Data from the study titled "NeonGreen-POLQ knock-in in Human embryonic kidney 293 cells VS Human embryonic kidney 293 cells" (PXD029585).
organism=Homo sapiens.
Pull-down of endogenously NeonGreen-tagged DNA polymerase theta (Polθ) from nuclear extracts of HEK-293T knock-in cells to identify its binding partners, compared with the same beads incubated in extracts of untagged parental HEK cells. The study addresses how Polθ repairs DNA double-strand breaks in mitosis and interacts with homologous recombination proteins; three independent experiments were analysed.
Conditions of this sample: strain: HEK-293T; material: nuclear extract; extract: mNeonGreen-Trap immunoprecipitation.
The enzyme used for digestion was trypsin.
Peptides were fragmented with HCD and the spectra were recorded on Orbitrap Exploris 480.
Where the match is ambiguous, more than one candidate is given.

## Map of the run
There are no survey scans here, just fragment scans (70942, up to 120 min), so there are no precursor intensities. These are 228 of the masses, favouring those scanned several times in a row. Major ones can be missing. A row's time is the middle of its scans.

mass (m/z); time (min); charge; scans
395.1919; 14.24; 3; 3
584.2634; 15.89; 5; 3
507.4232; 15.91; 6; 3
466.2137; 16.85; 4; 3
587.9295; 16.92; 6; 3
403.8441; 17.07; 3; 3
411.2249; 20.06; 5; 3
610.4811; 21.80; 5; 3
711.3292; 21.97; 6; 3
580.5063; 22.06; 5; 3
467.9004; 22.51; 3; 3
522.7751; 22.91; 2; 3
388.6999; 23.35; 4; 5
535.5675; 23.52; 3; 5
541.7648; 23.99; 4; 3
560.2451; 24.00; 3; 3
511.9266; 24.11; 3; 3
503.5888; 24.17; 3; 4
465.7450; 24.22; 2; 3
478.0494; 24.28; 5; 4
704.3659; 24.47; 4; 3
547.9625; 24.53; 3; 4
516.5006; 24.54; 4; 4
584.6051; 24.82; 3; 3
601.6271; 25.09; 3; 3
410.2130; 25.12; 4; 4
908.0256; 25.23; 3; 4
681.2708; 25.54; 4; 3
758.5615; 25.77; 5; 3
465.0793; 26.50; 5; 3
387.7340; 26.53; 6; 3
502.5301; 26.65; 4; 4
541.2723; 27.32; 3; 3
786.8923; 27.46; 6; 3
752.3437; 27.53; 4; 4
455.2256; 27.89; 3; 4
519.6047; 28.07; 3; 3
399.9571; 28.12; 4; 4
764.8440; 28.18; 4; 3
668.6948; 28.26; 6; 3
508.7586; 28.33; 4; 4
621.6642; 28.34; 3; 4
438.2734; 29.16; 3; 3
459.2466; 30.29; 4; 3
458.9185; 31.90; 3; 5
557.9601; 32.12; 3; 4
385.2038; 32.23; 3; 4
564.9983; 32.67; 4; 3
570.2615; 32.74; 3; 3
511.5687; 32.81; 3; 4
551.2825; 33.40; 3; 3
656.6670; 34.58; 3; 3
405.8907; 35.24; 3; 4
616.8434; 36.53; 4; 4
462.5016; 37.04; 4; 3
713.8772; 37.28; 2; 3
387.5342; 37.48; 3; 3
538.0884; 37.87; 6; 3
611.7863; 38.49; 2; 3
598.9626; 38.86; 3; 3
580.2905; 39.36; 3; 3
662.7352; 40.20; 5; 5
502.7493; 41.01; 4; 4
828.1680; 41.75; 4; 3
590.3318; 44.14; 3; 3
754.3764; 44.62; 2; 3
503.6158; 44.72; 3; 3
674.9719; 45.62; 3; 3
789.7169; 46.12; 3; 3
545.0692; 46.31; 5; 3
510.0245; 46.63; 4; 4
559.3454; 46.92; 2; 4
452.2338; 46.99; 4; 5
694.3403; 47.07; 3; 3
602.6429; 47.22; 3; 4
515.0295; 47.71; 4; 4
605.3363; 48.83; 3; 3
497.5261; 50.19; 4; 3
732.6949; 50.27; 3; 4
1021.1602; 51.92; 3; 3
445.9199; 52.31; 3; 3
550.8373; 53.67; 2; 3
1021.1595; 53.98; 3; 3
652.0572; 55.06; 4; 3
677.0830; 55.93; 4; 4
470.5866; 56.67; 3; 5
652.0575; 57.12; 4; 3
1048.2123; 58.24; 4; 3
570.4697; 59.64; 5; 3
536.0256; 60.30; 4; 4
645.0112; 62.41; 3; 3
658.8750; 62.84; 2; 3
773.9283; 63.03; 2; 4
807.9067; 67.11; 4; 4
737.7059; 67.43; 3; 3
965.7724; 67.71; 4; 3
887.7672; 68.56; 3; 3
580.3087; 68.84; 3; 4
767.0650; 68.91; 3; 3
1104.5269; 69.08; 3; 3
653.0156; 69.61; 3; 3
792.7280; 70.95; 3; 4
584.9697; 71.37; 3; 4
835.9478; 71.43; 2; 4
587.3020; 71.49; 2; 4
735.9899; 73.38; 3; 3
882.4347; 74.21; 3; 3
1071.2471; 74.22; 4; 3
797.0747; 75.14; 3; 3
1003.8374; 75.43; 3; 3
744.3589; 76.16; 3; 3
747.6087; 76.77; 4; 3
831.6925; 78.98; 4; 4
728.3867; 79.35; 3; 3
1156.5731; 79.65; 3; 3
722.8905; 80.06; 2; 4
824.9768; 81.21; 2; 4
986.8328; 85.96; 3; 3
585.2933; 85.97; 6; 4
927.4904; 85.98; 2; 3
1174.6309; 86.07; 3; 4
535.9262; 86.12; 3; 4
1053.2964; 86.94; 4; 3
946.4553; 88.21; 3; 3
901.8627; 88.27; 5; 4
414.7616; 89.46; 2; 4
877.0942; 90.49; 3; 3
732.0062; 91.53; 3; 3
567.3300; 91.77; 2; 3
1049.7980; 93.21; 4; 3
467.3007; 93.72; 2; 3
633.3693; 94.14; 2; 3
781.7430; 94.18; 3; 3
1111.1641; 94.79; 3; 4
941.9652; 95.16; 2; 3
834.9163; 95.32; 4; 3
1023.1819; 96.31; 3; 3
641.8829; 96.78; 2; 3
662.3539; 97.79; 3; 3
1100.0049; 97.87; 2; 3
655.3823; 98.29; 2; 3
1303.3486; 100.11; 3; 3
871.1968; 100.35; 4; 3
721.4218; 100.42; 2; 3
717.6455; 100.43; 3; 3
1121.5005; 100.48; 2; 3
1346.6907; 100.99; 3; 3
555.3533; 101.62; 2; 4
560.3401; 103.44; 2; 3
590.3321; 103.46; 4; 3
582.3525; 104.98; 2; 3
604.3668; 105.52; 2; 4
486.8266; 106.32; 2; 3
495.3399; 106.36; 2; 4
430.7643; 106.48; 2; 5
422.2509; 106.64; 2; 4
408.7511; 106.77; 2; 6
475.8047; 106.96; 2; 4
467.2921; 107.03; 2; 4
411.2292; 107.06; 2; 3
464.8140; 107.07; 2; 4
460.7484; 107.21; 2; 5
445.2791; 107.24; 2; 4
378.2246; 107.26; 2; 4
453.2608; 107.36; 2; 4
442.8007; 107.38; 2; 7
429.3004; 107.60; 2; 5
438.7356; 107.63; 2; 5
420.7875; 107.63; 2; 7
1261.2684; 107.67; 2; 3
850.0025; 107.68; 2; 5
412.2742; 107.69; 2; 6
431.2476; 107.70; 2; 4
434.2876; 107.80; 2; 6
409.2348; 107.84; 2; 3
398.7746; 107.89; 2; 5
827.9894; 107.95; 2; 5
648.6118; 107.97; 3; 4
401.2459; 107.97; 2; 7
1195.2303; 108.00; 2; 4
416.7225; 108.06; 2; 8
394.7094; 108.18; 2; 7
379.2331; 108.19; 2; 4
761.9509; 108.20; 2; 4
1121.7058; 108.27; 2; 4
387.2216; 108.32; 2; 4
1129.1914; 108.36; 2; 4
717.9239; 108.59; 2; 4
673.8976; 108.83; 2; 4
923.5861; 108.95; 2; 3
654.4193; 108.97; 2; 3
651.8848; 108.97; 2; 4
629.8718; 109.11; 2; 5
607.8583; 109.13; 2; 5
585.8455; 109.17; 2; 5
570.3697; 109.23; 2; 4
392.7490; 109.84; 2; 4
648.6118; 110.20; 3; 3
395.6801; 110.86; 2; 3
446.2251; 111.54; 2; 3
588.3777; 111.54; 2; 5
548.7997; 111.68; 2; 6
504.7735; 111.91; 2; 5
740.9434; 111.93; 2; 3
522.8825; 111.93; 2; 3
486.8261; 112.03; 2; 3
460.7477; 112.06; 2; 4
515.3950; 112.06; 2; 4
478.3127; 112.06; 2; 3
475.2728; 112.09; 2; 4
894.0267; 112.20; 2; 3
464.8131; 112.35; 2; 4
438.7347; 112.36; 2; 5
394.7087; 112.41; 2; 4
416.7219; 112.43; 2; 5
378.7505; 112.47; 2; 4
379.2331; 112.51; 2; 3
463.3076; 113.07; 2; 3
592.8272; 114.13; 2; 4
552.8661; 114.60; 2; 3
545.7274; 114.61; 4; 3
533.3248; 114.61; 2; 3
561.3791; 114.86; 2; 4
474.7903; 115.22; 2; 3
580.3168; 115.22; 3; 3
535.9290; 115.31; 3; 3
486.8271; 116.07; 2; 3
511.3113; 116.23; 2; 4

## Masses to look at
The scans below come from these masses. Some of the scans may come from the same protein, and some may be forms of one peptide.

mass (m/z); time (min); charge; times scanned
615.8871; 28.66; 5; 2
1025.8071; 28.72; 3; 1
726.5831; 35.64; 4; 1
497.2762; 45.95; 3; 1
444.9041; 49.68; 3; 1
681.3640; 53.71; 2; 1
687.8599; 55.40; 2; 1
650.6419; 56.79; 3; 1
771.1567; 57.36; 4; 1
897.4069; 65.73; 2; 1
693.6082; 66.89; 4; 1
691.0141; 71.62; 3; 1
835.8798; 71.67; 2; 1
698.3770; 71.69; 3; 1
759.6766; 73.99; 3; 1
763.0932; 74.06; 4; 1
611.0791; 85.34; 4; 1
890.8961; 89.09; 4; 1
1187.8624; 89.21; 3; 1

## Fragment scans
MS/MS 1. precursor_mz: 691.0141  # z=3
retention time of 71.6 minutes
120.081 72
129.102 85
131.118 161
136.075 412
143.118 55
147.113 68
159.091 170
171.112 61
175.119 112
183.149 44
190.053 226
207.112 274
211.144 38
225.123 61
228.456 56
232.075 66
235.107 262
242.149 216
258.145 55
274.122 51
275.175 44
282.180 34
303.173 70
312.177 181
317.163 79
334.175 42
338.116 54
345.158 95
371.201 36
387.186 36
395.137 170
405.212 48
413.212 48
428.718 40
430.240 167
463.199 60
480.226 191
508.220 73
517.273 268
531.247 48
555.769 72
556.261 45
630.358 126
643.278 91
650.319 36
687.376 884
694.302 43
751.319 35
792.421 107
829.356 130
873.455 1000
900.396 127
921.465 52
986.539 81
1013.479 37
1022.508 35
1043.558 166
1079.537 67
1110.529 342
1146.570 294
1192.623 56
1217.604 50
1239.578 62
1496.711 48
Match: LQYAVSGLEPLAWSEDHR
Probability correct: 99%
Ion assignments: Y immonium (136.075), W immonium (159.091), y1 (175.119), b2-NH3 (225.123), b2 (242.149), internal AVS (258.145), internal PLA (282.180), y2 (312.177), internal YAV (334.175), internal SGLE (387.186), b3 (405.212), y9++ (555.769), y5 (643.278), y6 (829.356), y7 (900.396), y8 (1013.479), y9 (1110.529), y10 (1239.578), y13 (1496.711)
Probable second peptide in the scan: YACGLWGLSPASR (2+), giving b2 (235.107), b3 (338.116), b4 (395.137), y4 (430.240), b5 (508.220), y5 (517.273), y6 (630.358), y7 (687.376), b6 (694.302), b7 (751.319), y8 (873.455), y9 (986.539), y10 (1043.558), y11 (1146.570), y12 (1217.604)

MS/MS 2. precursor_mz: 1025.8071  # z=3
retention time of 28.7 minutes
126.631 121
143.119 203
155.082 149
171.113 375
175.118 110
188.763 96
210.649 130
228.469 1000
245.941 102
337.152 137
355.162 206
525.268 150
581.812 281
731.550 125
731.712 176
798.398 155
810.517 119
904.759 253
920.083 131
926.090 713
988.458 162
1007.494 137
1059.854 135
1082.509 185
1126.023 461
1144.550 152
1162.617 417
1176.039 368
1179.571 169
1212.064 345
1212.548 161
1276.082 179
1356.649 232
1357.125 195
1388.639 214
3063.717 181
Match: VAEPGAEATSSTGEESGSEHPPAVPM(+15.99)HNKR
Probability correct: 60%
Ion assignments: a2 (143.119), b2 (171.113), y1 (175.118), internal AEPG (355.162), b6 (525.268), y10++ (581.812), y6 (798.398), y27+++ (926.090), y10 (1162.617), y22++ (1176.039), y24++ (1276.082), y27++ (1388.639)

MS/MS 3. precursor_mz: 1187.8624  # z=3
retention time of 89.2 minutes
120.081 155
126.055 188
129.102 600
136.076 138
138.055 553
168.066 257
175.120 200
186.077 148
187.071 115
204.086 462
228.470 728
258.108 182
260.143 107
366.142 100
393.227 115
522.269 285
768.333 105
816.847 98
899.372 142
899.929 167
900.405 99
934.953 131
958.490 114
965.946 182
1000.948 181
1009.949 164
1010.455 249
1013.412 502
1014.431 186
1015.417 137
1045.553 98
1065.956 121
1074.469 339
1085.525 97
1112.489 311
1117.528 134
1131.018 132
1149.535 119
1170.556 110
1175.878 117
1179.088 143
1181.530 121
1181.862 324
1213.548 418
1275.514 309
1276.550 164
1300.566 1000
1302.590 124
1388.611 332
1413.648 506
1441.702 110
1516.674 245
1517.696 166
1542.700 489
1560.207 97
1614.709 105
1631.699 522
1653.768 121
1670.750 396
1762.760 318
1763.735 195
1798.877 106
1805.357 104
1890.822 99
Match: DAEQESQMRAEIQDMKQELSTVNMMDEFAR selected as M+1
Probability correct: 99%
Ion assignments: F immonium (120.081), y1 (175.120), b2 (187.071), internal EQ (258.108), internal MK (260.143), y3 (393.227), y4 (522.269), y6 (768.333), y7 (899.372), y15++ (899.929), b17-H2O++ (1000.948), b17++ (1009.949), b17++ M+1 (1010.455), y8 (1013.412), y17-NH3++ (1014.431), b18-NH3++ (1065.956), b18++ (1074.469), y9 (1112.489), b19++ (1131.018), parent-H2O+++ (1181.530), parent-NH3+++ (1181.862), y10 (1213.548), b11 (1275.514), y11 (1300.566), b12 (1388.611), y12 (1413.648), b13 (1516.674), y13 (1542.700), y27-NH3++ (1614.709), b14 (1631.699), y14 (1670.750), b15 (1762.760), y15 (1798.877), b16 (1890.822)

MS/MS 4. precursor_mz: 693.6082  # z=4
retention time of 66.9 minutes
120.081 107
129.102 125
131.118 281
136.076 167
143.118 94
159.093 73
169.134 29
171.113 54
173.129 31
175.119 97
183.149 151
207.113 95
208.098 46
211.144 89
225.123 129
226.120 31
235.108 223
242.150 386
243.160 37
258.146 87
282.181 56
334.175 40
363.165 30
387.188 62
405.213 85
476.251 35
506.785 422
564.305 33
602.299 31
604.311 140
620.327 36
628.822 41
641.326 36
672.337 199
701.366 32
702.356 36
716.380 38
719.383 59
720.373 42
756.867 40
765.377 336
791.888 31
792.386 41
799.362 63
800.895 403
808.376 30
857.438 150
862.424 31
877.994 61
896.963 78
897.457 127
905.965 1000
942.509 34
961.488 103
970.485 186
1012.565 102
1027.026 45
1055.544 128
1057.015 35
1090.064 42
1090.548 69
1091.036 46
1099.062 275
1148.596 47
Against scan 1, this peptide measures about 700.38 Da heavier. The peaks in common include that scan's b2, b3 and y1. Moved by the same mass, divided by the ion's charge: that scan's y2 to 1012.565 (y9 here), y9++ to 905.965 (y16++ here).
Match: LQYAVSGLEPLAWSEDHRVSVSTAR
Probability correct: 99%
Ion assignments: Y immonium (136.076), internal AV-CO (143.118), W immonium (159.093), internal AV (171.113), y1 (175.119), internal PL-CO (183.149), internal YA-CO (207.113), internal PL (211.144), b2-NH3 (225.123), internal YA (235.108), b2 (242.150), internal AVS (258.146), internal PLA (282.181), internal YAV (334.175), internal QYA (363.165), internal SGLE (387.188), b3 (405.213), b4 (476.251), y9++ (506.785), y10++ (564.305), y16+++ (604.311), y11++ (628.822), y12++ (672.337), b7-H2O (701.366), y13-NH3++ (756.867), y13++ (765.377), y14-H2O++ (791.888), y14-NH3++ (792.386), y14++ (800.895), y15++ (857.438), y16-H2O++ (896.963), y16-NH3++ (897.457), y16++ (905.965), y17++ (970.485), y9 (1012.565), y19++ (1055.544), y20-NH3++ (1090.548), y20++ (1099.062), y21++ (1148.596)

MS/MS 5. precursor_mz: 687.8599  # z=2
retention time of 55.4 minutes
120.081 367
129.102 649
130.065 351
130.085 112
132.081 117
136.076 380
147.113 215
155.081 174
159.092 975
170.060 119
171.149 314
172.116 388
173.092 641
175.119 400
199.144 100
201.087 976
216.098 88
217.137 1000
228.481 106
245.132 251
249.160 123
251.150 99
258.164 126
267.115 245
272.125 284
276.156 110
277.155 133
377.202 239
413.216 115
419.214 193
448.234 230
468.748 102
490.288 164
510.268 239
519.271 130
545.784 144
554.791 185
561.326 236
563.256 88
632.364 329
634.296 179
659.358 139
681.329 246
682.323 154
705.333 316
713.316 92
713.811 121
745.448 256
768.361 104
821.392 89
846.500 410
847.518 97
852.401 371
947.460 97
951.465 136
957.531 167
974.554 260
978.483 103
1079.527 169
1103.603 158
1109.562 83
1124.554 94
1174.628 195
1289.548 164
Match: none found

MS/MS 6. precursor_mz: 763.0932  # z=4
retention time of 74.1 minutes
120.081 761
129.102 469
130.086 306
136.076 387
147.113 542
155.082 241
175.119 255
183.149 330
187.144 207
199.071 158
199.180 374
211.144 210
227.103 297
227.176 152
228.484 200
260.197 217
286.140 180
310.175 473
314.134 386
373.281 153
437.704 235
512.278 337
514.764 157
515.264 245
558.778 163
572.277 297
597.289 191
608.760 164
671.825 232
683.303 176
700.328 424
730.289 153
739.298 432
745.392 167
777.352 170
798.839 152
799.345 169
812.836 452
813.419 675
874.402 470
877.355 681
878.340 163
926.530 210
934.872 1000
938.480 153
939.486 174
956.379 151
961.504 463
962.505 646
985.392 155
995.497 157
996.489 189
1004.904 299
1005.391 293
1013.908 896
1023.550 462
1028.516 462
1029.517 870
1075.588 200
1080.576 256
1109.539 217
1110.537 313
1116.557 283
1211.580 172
Match: DGLSDERGRDDCGTFEDTGPLLQFDYK
Probability correct: 99%
Ion assignments: F immonium (120.081), y1-H2O (129.102), y1-NH3 (130.086), Y immonium (136.076), y1 (147.113), internal GP (155.082), internal PL-CO (183.149), internal LL-CO (199.180), internal PL (211.144), internal LL (227.176), b3 (286.140), y2 (310.175), y8++ (512.278), y4 (572.277), b11++ (608.760), y5-NH3 (683.303), y5 (700.328), b14-H2O++ (730.289), b14++ (739.298), b15++ (812.836), y6 (813.419), b16++ (877.355), b17++ (934.872), b18++ (985.392), b19-H2O++ (1004.904), b19-NH3++ (1005.391), b19++ (1013.908), y8 (1023.550), y9 (1080.576)

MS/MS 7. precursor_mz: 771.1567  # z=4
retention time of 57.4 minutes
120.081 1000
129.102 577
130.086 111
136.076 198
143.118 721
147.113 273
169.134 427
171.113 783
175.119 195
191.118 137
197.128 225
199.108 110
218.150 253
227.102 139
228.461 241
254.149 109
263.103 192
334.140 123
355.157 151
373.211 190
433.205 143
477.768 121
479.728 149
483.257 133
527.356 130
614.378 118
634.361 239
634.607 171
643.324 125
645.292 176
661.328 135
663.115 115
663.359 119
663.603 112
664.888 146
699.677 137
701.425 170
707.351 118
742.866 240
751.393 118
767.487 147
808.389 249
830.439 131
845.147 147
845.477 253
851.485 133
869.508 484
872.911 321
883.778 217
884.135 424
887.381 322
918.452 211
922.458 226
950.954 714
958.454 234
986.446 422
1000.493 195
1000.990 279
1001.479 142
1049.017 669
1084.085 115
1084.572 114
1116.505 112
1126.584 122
Match: VAFDPEQKPLHGVLKTPTSS(+79.97)PASSPLVAK
Probability correct: 65%
Alternatives: VAFDPEQKPLHGVLKTPTS(+79.97)SPASSPLVAK (10%); VAFDPEQKPLHGVLKT(+79.97)PTSSPASSPLVAK (5%)
Localization is not certain.
Ion assignments under the best match: F immonium (120.081), y1-H2O (129.102), y1-NH3 (130.086), a2 (143.118), y1 (147.113), b2 (171.113), y2 (218.150), internal AFD (334.140), b4 (433.205), internal PEQK (483.257), y5 (527.356), y6 (614.378), y13++ (661.328), y7 (701.425), y9-H2O (851.485), y9 (869.508), b26+++ (922.458), y21++ (1084.085)

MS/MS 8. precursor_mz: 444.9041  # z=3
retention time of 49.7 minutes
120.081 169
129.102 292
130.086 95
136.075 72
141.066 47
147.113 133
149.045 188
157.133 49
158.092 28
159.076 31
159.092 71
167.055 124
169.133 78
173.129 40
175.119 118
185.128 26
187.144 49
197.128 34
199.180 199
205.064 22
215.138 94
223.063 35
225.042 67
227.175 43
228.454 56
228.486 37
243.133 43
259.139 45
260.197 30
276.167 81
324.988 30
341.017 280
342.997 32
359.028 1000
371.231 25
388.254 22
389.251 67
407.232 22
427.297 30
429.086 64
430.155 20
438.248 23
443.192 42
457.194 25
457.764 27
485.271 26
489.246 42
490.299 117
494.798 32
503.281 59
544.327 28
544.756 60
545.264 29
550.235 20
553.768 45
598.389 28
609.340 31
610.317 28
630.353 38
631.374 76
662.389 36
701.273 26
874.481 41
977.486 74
Match: LIECGWKDQLK
Probability correct: 99%
Ion assignments: y1-H2O (129.102), y1-NH3 (130.086), y1 (147.113), W immonium (159.092), a2 (199.180), b2 (227.175), y2 (260.197), y3-NH3 (371.231), y3 (388.254), y4-H2O (485.271), y8++ (489.246), y4 (503.281), y9-H2O++ (544.756), y9++ (553.768), y10++ (610.317), y5 (631.374), y7 (874.481), y8 (977.486)

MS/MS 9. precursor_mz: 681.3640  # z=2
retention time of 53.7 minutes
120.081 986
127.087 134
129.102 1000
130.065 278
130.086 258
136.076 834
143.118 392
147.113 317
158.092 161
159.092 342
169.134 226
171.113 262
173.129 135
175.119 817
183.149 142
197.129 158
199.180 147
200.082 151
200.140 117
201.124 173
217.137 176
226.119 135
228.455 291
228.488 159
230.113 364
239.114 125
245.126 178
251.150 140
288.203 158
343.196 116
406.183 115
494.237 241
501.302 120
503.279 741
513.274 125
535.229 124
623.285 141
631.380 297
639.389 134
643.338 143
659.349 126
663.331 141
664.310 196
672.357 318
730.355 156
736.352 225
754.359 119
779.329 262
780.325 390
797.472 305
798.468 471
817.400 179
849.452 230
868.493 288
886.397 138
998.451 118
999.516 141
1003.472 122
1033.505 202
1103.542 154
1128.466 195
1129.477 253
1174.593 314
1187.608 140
Match: AVADRLLEMTSR
Probability correct: 99%
Ion assignments: a2 (143.118), y1-NH3 (158.092), b2 (171.113), y1 (175.119), y2-NH3 (245.126), y4 (494.237), y8++ (503.279), b5 (513.274), y5 (623.285), parent-H2O++ (672.357), y6 (736.352), y7 (849.452), b8 (868.493), b9 (999.516), y9-NH3 (1103.542), y10-NH3 (1174.593), b11 (1187.608)

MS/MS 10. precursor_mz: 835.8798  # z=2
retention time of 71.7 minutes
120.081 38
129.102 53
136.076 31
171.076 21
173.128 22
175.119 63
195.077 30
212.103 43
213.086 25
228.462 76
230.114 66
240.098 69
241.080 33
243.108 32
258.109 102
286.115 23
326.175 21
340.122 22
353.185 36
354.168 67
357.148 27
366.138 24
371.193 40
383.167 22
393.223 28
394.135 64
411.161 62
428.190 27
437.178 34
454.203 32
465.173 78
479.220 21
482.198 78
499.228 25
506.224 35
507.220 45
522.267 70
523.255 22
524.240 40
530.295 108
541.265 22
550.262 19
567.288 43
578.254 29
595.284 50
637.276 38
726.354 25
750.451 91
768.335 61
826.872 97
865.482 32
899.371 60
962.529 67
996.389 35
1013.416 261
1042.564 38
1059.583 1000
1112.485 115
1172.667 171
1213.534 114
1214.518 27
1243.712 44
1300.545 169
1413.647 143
Match: QELSTVNMMDEFAR
Probability correct: 99%
Ion assignments: F immonium (120.081), y1 (175.119), a2 (230.114), b2-H2O (240.098), b2-NH3 (241.080), b2 (258.109), b3-H2O (353.185), b3-NH3 (354.168), b3 (371.193), y3 (393.223), y4 (522.267), b5-H2O (541.265), y6 (768.335), parent-H2O++ (826.872), y7 (899.371), y8-NH3 (996.389), y8 (1013.416), y9 (1112.485), y10 (1213.534), y12 (1413.647)
Probable second peptide in the scan: AANNGALPPDLSYIVR (2+), giving b5 (428.190), b6 (499.228), y6 (750.451), y7 (865.482), y8 (962.529), y9 (1059.583), y10 (1172.667), y11 (1243.712)

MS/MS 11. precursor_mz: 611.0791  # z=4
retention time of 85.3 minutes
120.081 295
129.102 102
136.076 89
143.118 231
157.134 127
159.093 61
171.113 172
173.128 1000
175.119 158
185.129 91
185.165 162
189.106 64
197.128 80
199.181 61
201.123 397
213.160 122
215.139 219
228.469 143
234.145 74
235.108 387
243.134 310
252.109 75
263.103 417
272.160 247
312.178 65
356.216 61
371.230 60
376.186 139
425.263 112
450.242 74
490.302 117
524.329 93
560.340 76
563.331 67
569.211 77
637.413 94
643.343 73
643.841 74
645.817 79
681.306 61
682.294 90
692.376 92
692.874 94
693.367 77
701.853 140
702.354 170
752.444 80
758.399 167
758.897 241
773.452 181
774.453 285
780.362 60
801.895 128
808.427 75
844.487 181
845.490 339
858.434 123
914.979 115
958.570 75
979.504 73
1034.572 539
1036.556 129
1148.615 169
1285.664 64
Match: SIAVLELICDVHNPGQDLVIHR
Probability correct: 99%
Ion assignments: a2 (173.128), y1 (175.119), b2 (201.123), b3 (272.160), y2 (312.178), internal LEL (356.216), b4 (371.230), y3 (425.263), y4 (524.329), y5 (637.413), y11++ (643.343), y11++ M+1 (643.841), y12++ (692.874), y6 (752.444), y14++ (801.895), y15++ (858.434), y16++ (914.979), y17++ (979.504), y9 (1034.572), y10 (1148.615), y11 (1285.664)
Probable second peptide in the scan: DFLAGGVAAAISK (2+), giving y2 (234.145), b2 (263.103), b3 (376.186), y6 (560.340), y9 (773.452), y10 (844.487)

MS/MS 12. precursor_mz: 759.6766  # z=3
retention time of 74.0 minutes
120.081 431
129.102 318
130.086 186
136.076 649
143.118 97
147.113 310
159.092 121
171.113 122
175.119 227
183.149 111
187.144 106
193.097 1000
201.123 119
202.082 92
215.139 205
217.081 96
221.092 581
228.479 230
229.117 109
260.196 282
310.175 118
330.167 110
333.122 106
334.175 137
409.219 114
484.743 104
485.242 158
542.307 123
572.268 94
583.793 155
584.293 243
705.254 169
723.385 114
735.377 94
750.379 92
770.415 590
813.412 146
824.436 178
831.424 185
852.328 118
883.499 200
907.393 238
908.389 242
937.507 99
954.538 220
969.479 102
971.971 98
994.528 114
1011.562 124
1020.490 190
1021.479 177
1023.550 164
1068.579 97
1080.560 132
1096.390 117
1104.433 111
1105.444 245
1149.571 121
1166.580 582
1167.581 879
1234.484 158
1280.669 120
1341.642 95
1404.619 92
Compared with scan 6, this peptide measures about 772.34 Da lighter. Shared peaks include that scan's y1, y2, y4, y6, y8 and y9.
Match: GRDDCGTFEDTGPLLQFDYK
Probability correct: 90%
Ion assignments: F immonium (120.081), y1-H2O (129.102), y1-NH3 (130.086), Y immonium (136.076), y1 (147.113), y2 (310.175), y4 (572.268), b7 (705.254), y6 (813.412), b8 (852.328), y8 (1023.550), y9 (1080.560), b10 (1096.390)

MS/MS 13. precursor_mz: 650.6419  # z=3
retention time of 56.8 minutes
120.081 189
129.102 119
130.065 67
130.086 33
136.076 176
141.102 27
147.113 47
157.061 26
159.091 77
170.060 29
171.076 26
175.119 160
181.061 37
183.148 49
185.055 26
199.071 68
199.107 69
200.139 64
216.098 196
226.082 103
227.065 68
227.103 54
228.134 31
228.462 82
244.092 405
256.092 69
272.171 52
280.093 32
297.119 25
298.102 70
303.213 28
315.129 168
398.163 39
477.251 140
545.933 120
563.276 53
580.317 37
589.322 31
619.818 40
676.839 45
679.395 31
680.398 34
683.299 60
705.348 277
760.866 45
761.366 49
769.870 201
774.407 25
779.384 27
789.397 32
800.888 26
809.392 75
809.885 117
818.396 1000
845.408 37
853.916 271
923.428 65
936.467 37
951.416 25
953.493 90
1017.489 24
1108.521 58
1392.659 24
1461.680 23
Match: NEAPEGNLGDFAEFQRR
Probability correct: 99%
Ion assignments: F immonium (120.081), y1 (175.119), internal PE-CO (199.107), internal NL-CO (200.139), a2 (216.098), b2-H2O (226.082), b2-NH3 (227.065), internal PE (227.103), internal NL (228.134), b2 (244.092), b3-H2O (297.119), b3-NH3 (298.102), b3 (315.129), internal PEGN (398.163), y7++ (477.251), y14+++ (545.933), y9++ (563.276), y4-NH3 (589.322), y10++ (619.818), y11++ (676.839), y12++ (705.348), y13-H2O++ (760.866), y13-H2O++ M+1 (761.366), y13++ (769.870), y6-NH3 (789.397), y14-H2O++ (809.392), y14-NH3++ (809.885), y14++ (818.396), y15-NH3++ (845.408), y15++ (853.916), y7-NH3 (936.467), y7 (953.493), y9-NH3 (1108.521), y12-NH3 (1392.659)

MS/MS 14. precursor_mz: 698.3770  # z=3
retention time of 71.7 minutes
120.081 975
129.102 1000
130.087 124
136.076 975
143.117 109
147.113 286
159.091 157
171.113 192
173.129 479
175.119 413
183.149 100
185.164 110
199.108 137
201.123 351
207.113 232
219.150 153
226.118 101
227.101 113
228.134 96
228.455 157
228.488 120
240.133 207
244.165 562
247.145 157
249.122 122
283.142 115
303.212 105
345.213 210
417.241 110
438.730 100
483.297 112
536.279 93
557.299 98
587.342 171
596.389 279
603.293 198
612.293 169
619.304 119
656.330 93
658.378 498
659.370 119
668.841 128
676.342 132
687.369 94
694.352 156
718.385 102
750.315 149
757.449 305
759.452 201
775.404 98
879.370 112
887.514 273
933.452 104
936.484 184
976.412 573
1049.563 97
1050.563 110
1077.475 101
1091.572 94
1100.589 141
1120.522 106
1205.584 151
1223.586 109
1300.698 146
Match: EKGLEHVTVDDLVAEITPK
Probability correct: 99%
Ion assignments: y1-H2O (129.102), y1-NH3 (130.087), y1 (147.113), b2-H2O (240.133), y2 (244.165), y3 (345.213), b8-H2O++ (438.730), b5 (557.299), y5 (587.342), b11-H2O++ (603.293), b11++ (612.293), y6 (658.378), b12++ (668.841), b6-H2O (676.342), b6 (694.352), b13++ (718.385), y7 (757.449), b7-H2O (775.404), y10 (1100.589), b11-H2O (1205.584), b11 (1223.586), y12 (1300.698)
Probable second peptide in the scan: RVINLYQMTPEMWEER (3+), giving y1 (175.119), b5 (596.389), b6 (759.452), y6 (879.370), b7 (887.514)

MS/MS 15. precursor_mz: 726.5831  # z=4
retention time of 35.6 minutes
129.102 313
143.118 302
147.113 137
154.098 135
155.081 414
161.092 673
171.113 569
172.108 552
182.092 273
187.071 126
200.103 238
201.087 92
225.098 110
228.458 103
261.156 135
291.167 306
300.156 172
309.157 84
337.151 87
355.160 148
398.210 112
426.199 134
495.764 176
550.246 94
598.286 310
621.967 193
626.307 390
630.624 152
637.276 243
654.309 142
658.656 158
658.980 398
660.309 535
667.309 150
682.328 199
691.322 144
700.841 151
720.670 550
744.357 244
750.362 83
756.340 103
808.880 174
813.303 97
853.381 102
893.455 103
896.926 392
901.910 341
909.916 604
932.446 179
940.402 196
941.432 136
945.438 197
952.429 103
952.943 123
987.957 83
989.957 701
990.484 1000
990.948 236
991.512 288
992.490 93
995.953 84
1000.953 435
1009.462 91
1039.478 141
Match: VAEPGAEATSSTGEESGSEHPPAVPMHNK
Probability correct: 99%
Ion assignments: y1-H2O (129.102), a2 (143.118), y1 (147.113), b2 (171.113), y2 (261.156), b3 (300.156), internal AEPG (355.160), y3 (398.210), internal PGAEA (426.199), y9++ (495.764), y5 (626.307), b7 (654.309), y13++ (700.841), y14++ (744.357), y15++ (808.880), y17++ (901.910), y18++ (952.429), y19++ (995.953)

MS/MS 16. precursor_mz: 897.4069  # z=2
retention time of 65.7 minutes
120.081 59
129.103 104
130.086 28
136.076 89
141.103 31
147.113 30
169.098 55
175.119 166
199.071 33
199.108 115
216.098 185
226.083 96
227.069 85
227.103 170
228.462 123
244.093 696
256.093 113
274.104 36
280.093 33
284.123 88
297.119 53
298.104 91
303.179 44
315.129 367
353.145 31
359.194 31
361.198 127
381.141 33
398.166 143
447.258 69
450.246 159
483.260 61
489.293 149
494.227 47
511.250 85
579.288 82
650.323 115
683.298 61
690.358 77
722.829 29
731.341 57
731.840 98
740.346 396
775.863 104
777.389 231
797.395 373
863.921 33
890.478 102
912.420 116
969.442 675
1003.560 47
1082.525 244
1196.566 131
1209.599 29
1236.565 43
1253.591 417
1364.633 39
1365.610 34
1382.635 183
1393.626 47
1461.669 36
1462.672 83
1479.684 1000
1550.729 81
Against scan 13, this peptide measures about 156.10 Da lighter. The peaks in common include scan 13's b2, b3 and y1. Moved by the same mass, divided by the ion's charge: scan 13's y7 to 797.395 (y6 here), y14++ to 740.346 (y13++ here), y15++ to 775.863 (y14++ here).
Match: NEAPEGNLGDFAEFQR
Probability correct: 99%
Ion assignments: F immonium (120.081), internal AP-CO (141.103), internal AP (169.098), y1 (175.119), internal PE-CO (199.108), a2 (216.098), b2-H2O (226.083), b2-NH3 (227.069), internal PE (227.103), b2 (244.093), internal PEG (284.123), b3-H2O (297.119), b3-NH3 (298.104), y2 (303.179), b3 (315.129), internal PEGN (398.166), y3 (450.246), internal PEGNL (511.250), y4 (579.288), y5 (650.323), y13-H2O++ (731.341), y13-NH3++ (731.840), y13++ (740.346), y14++ (775.863), y6 (797.395), y7 (912.420), y8 (969.442), y9 (1082.525), y10 (1196.566), y11-NH3 (1236.565), y11 (1253.591), y12-H2O (1364.633), y12-NH3 (1365.610), y12 (1382.635), y13-H2O (1461.669), y13-NH3 (1462.672), y13 (1479.684), y14 (1550.729)

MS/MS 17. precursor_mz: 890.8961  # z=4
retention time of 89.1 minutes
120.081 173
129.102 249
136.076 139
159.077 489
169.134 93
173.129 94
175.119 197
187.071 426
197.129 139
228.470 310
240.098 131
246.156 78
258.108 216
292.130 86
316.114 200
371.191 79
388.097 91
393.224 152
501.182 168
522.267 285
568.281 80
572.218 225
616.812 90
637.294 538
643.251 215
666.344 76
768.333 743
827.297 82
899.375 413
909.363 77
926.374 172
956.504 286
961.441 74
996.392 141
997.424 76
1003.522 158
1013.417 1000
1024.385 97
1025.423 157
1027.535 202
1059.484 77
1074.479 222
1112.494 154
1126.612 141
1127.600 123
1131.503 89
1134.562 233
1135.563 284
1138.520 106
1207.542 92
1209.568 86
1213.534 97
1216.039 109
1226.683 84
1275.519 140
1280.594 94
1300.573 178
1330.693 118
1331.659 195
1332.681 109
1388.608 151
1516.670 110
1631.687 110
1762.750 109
Compared with scan 10, the neutral mass is about 1889.81 Da heavier. Recurring here: that scan's y1, y3, y4, y6, y7, y8, y9 and y10.
Match: DAEQESQMRAEIQDMKQELSTVNMMDEFAR
Probability correct: 99%
Ion assignments: F immonium (120.081), a2 (159.077), y1 (175.119), b2 (187.071), internal EQ-H2O (240.098), y2 (246.156), internal EQ (258.108), b3 (316.114), internal EIQ (371.191), y3 (393.224), y4 (522.267), y5 (637.294), y6 (768.333), y7 (899.375), y8-NH3 (996.392), y8 (1013.417), b18++ (1074.479), y9 (1112.494), y10 (1213.534), b21-H2O++ (1216.039), b11 (1275.519), y11 (1300.573), b12 (1388.608), b13 (1516.670), b14 (1631.687), b15 (1762.750)

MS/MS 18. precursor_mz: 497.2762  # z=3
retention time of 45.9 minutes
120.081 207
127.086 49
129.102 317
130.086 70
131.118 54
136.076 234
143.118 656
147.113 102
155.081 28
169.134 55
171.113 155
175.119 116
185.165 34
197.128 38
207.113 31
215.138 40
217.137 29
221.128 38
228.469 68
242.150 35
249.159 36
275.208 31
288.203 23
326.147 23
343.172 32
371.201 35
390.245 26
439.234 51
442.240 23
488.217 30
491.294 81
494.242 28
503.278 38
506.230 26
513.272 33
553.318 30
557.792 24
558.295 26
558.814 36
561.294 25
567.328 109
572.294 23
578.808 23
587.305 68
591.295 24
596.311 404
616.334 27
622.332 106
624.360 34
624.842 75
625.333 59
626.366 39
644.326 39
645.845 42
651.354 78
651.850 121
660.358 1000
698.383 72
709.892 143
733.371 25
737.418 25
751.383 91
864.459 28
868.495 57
Against scan 9, the neutral mass is about 128.09 Da heavier. Recurring here: that scan's b2, b5 and b8. Moved by the same mass, divided by the ion's charge: that scan's y4 to 622.332 (y5 here), y5 to 751.383 (y6 here), y6 to 864.459 (y7 here), y8++ to 567.328 (y9++ here).
Match: AVADRLLEMTSRK
Probability correct: 99%
Ion assignments: y1-H2O (129.102), y1-NH3 (130.086), a2 (143.118), y1 (147.113), b2 (171.113), b3 (242.150), internal ADR (343.172), y3 (390.245), internal VADR (442.240), y4 (491.294), b5 (513.272), y9-NH3++ (558.814), y9++ (567.328), y10-NH3++ (616.334), y5 (622.332), y10++ (624.842), b6 (626.366), y11-H2O++ (651.354), y11-NH3++ (651.850), y11++ (660.358), y12++ (709.892), y6-H2O (733.371), y6 (751.383), y7 (864.459), b8 (868.495)

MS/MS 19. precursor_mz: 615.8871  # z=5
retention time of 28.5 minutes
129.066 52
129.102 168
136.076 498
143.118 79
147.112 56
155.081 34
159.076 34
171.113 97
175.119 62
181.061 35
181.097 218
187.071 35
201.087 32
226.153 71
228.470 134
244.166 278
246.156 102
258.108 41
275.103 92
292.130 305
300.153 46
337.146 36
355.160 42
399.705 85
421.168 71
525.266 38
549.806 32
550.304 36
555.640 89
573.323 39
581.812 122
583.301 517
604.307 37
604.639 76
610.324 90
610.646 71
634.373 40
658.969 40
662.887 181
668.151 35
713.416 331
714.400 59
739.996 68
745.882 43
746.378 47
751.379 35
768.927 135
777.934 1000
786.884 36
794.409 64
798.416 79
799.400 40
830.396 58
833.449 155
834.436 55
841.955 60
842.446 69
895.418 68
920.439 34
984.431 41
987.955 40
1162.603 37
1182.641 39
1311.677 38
Against scan 15, the neutral mass is about 172.10 Da heavier. Recurring here: scan 15's b2 and b3. Moved by the same mass, divided by the ion's charge: that scan's y5 to 798.416 (y6 here), y9++ to 581.812 (y10++ here), y13++ to 786.884 (y14++ here), y14++ to 830.396 (y15++ here), y17++ to 987.955 (y18++ here).
Match: VAEPGAEATSSTGEESGSEHPPAVPM(+15.99)HNKR
Probability correct: 90%
Ion assignments: a2 (143.118), b2 (171.113), y1 (175.119), b3 (300.153), y6++ (399.705), b6 (525.266), y10++ (581.812), y18+++ (658.969), y14++ (786.884), y6 (798.416), y15++ (830.396), b10-H2O (895.418), y18++ (987.955), y10 (1162.603)

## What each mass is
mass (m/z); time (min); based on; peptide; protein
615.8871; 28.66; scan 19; VAEPGAEATSSTGEESGSEHPPAVPM(+15.99)HNKR; RRP1B
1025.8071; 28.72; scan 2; VAEPGAEATSSTGEESGSEHPPAVPM(+15.99)HNKR (uncertain); RRP1B, if the peptide is right
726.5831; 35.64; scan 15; VAEPGAEATSSTGEESGSEHPPAVPMHNK; RRP1B
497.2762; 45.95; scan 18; AVADRLLEMTSRK; RRP1B
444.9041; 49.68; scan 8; LIECGWKDQLK; ENY2
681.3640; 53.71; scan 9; AVADRLLEMTSR; RRP1B
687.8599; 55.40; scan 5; not assigned; -
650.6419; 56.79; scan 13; NEAPEGNLGDFAEFQRR; GTF3C4
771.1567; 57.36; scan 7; VAFDPEQKPLHGVLKTPTSS(+79.97)PASSPLVAK (uncertain); RRP1B, if the peptide is right
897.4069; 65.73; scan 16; NEAPEGNLGDFAEFQR; GTF3C4
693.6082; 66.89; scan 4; LQYAVSGLEPLAWSEDHRVSVSTAR; GTF3C4
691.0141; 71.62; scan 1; LQYAVSGLEPLAWSEDHR; GTF3C4
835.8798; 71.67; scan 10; QELSTVNMMDEFAR; GET1
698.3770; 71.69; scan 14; EKGLEHVTVDDLVAEITPK; ENY2
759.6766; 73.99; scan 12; GRDDCGTFEDTGPLLQFDYK; RRP1B
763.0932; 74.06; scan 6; DGLSDERGRDDCGTFEDTGPLLQFDYK; RRP1B
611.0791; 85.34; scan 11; SIAVLELICDVHNPGQDLVIHR; GTF3C4
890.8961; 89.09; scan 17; DAEQESQMRAEIQDMKQELSTVNMMDEFAR; GET1
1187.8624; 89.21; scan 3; DAEQESQMRAEIQDMKQELSTVNMMDEFAR selected as M+1; GET1

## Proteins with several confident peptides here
- Scans 1, 4, 11, 13 and 16: 5 peptides of General transcription factor 3C polypeptide 4 (GTF3C4, Q9UKN8). These scans cover residues 60-106 and 226-242 of its 822 residues.
- Scans 3, 10 and 17: 2 peptides of Guided entry of tail-anchored proteins factor 1 (GET1, O00258). These scans cover residues 42-71 of its 174 residues.
- Scans 6, 9, 12, 15, 18 and 19: 6 peptides of Ribosomal RNA processing protein 1 homolog B (RRP1B, Q14684). These scans cover residues 275-314 and 443-472 of its 758 residues. Scans 2 and 7 may belong here too.
- Scans 8 and 14: 2 peptides of Transcription and mRNA export factor ENY2 (ENY2, Q9NPA8). These scans cover residues 37-47 and 56-74 of its 101 residues.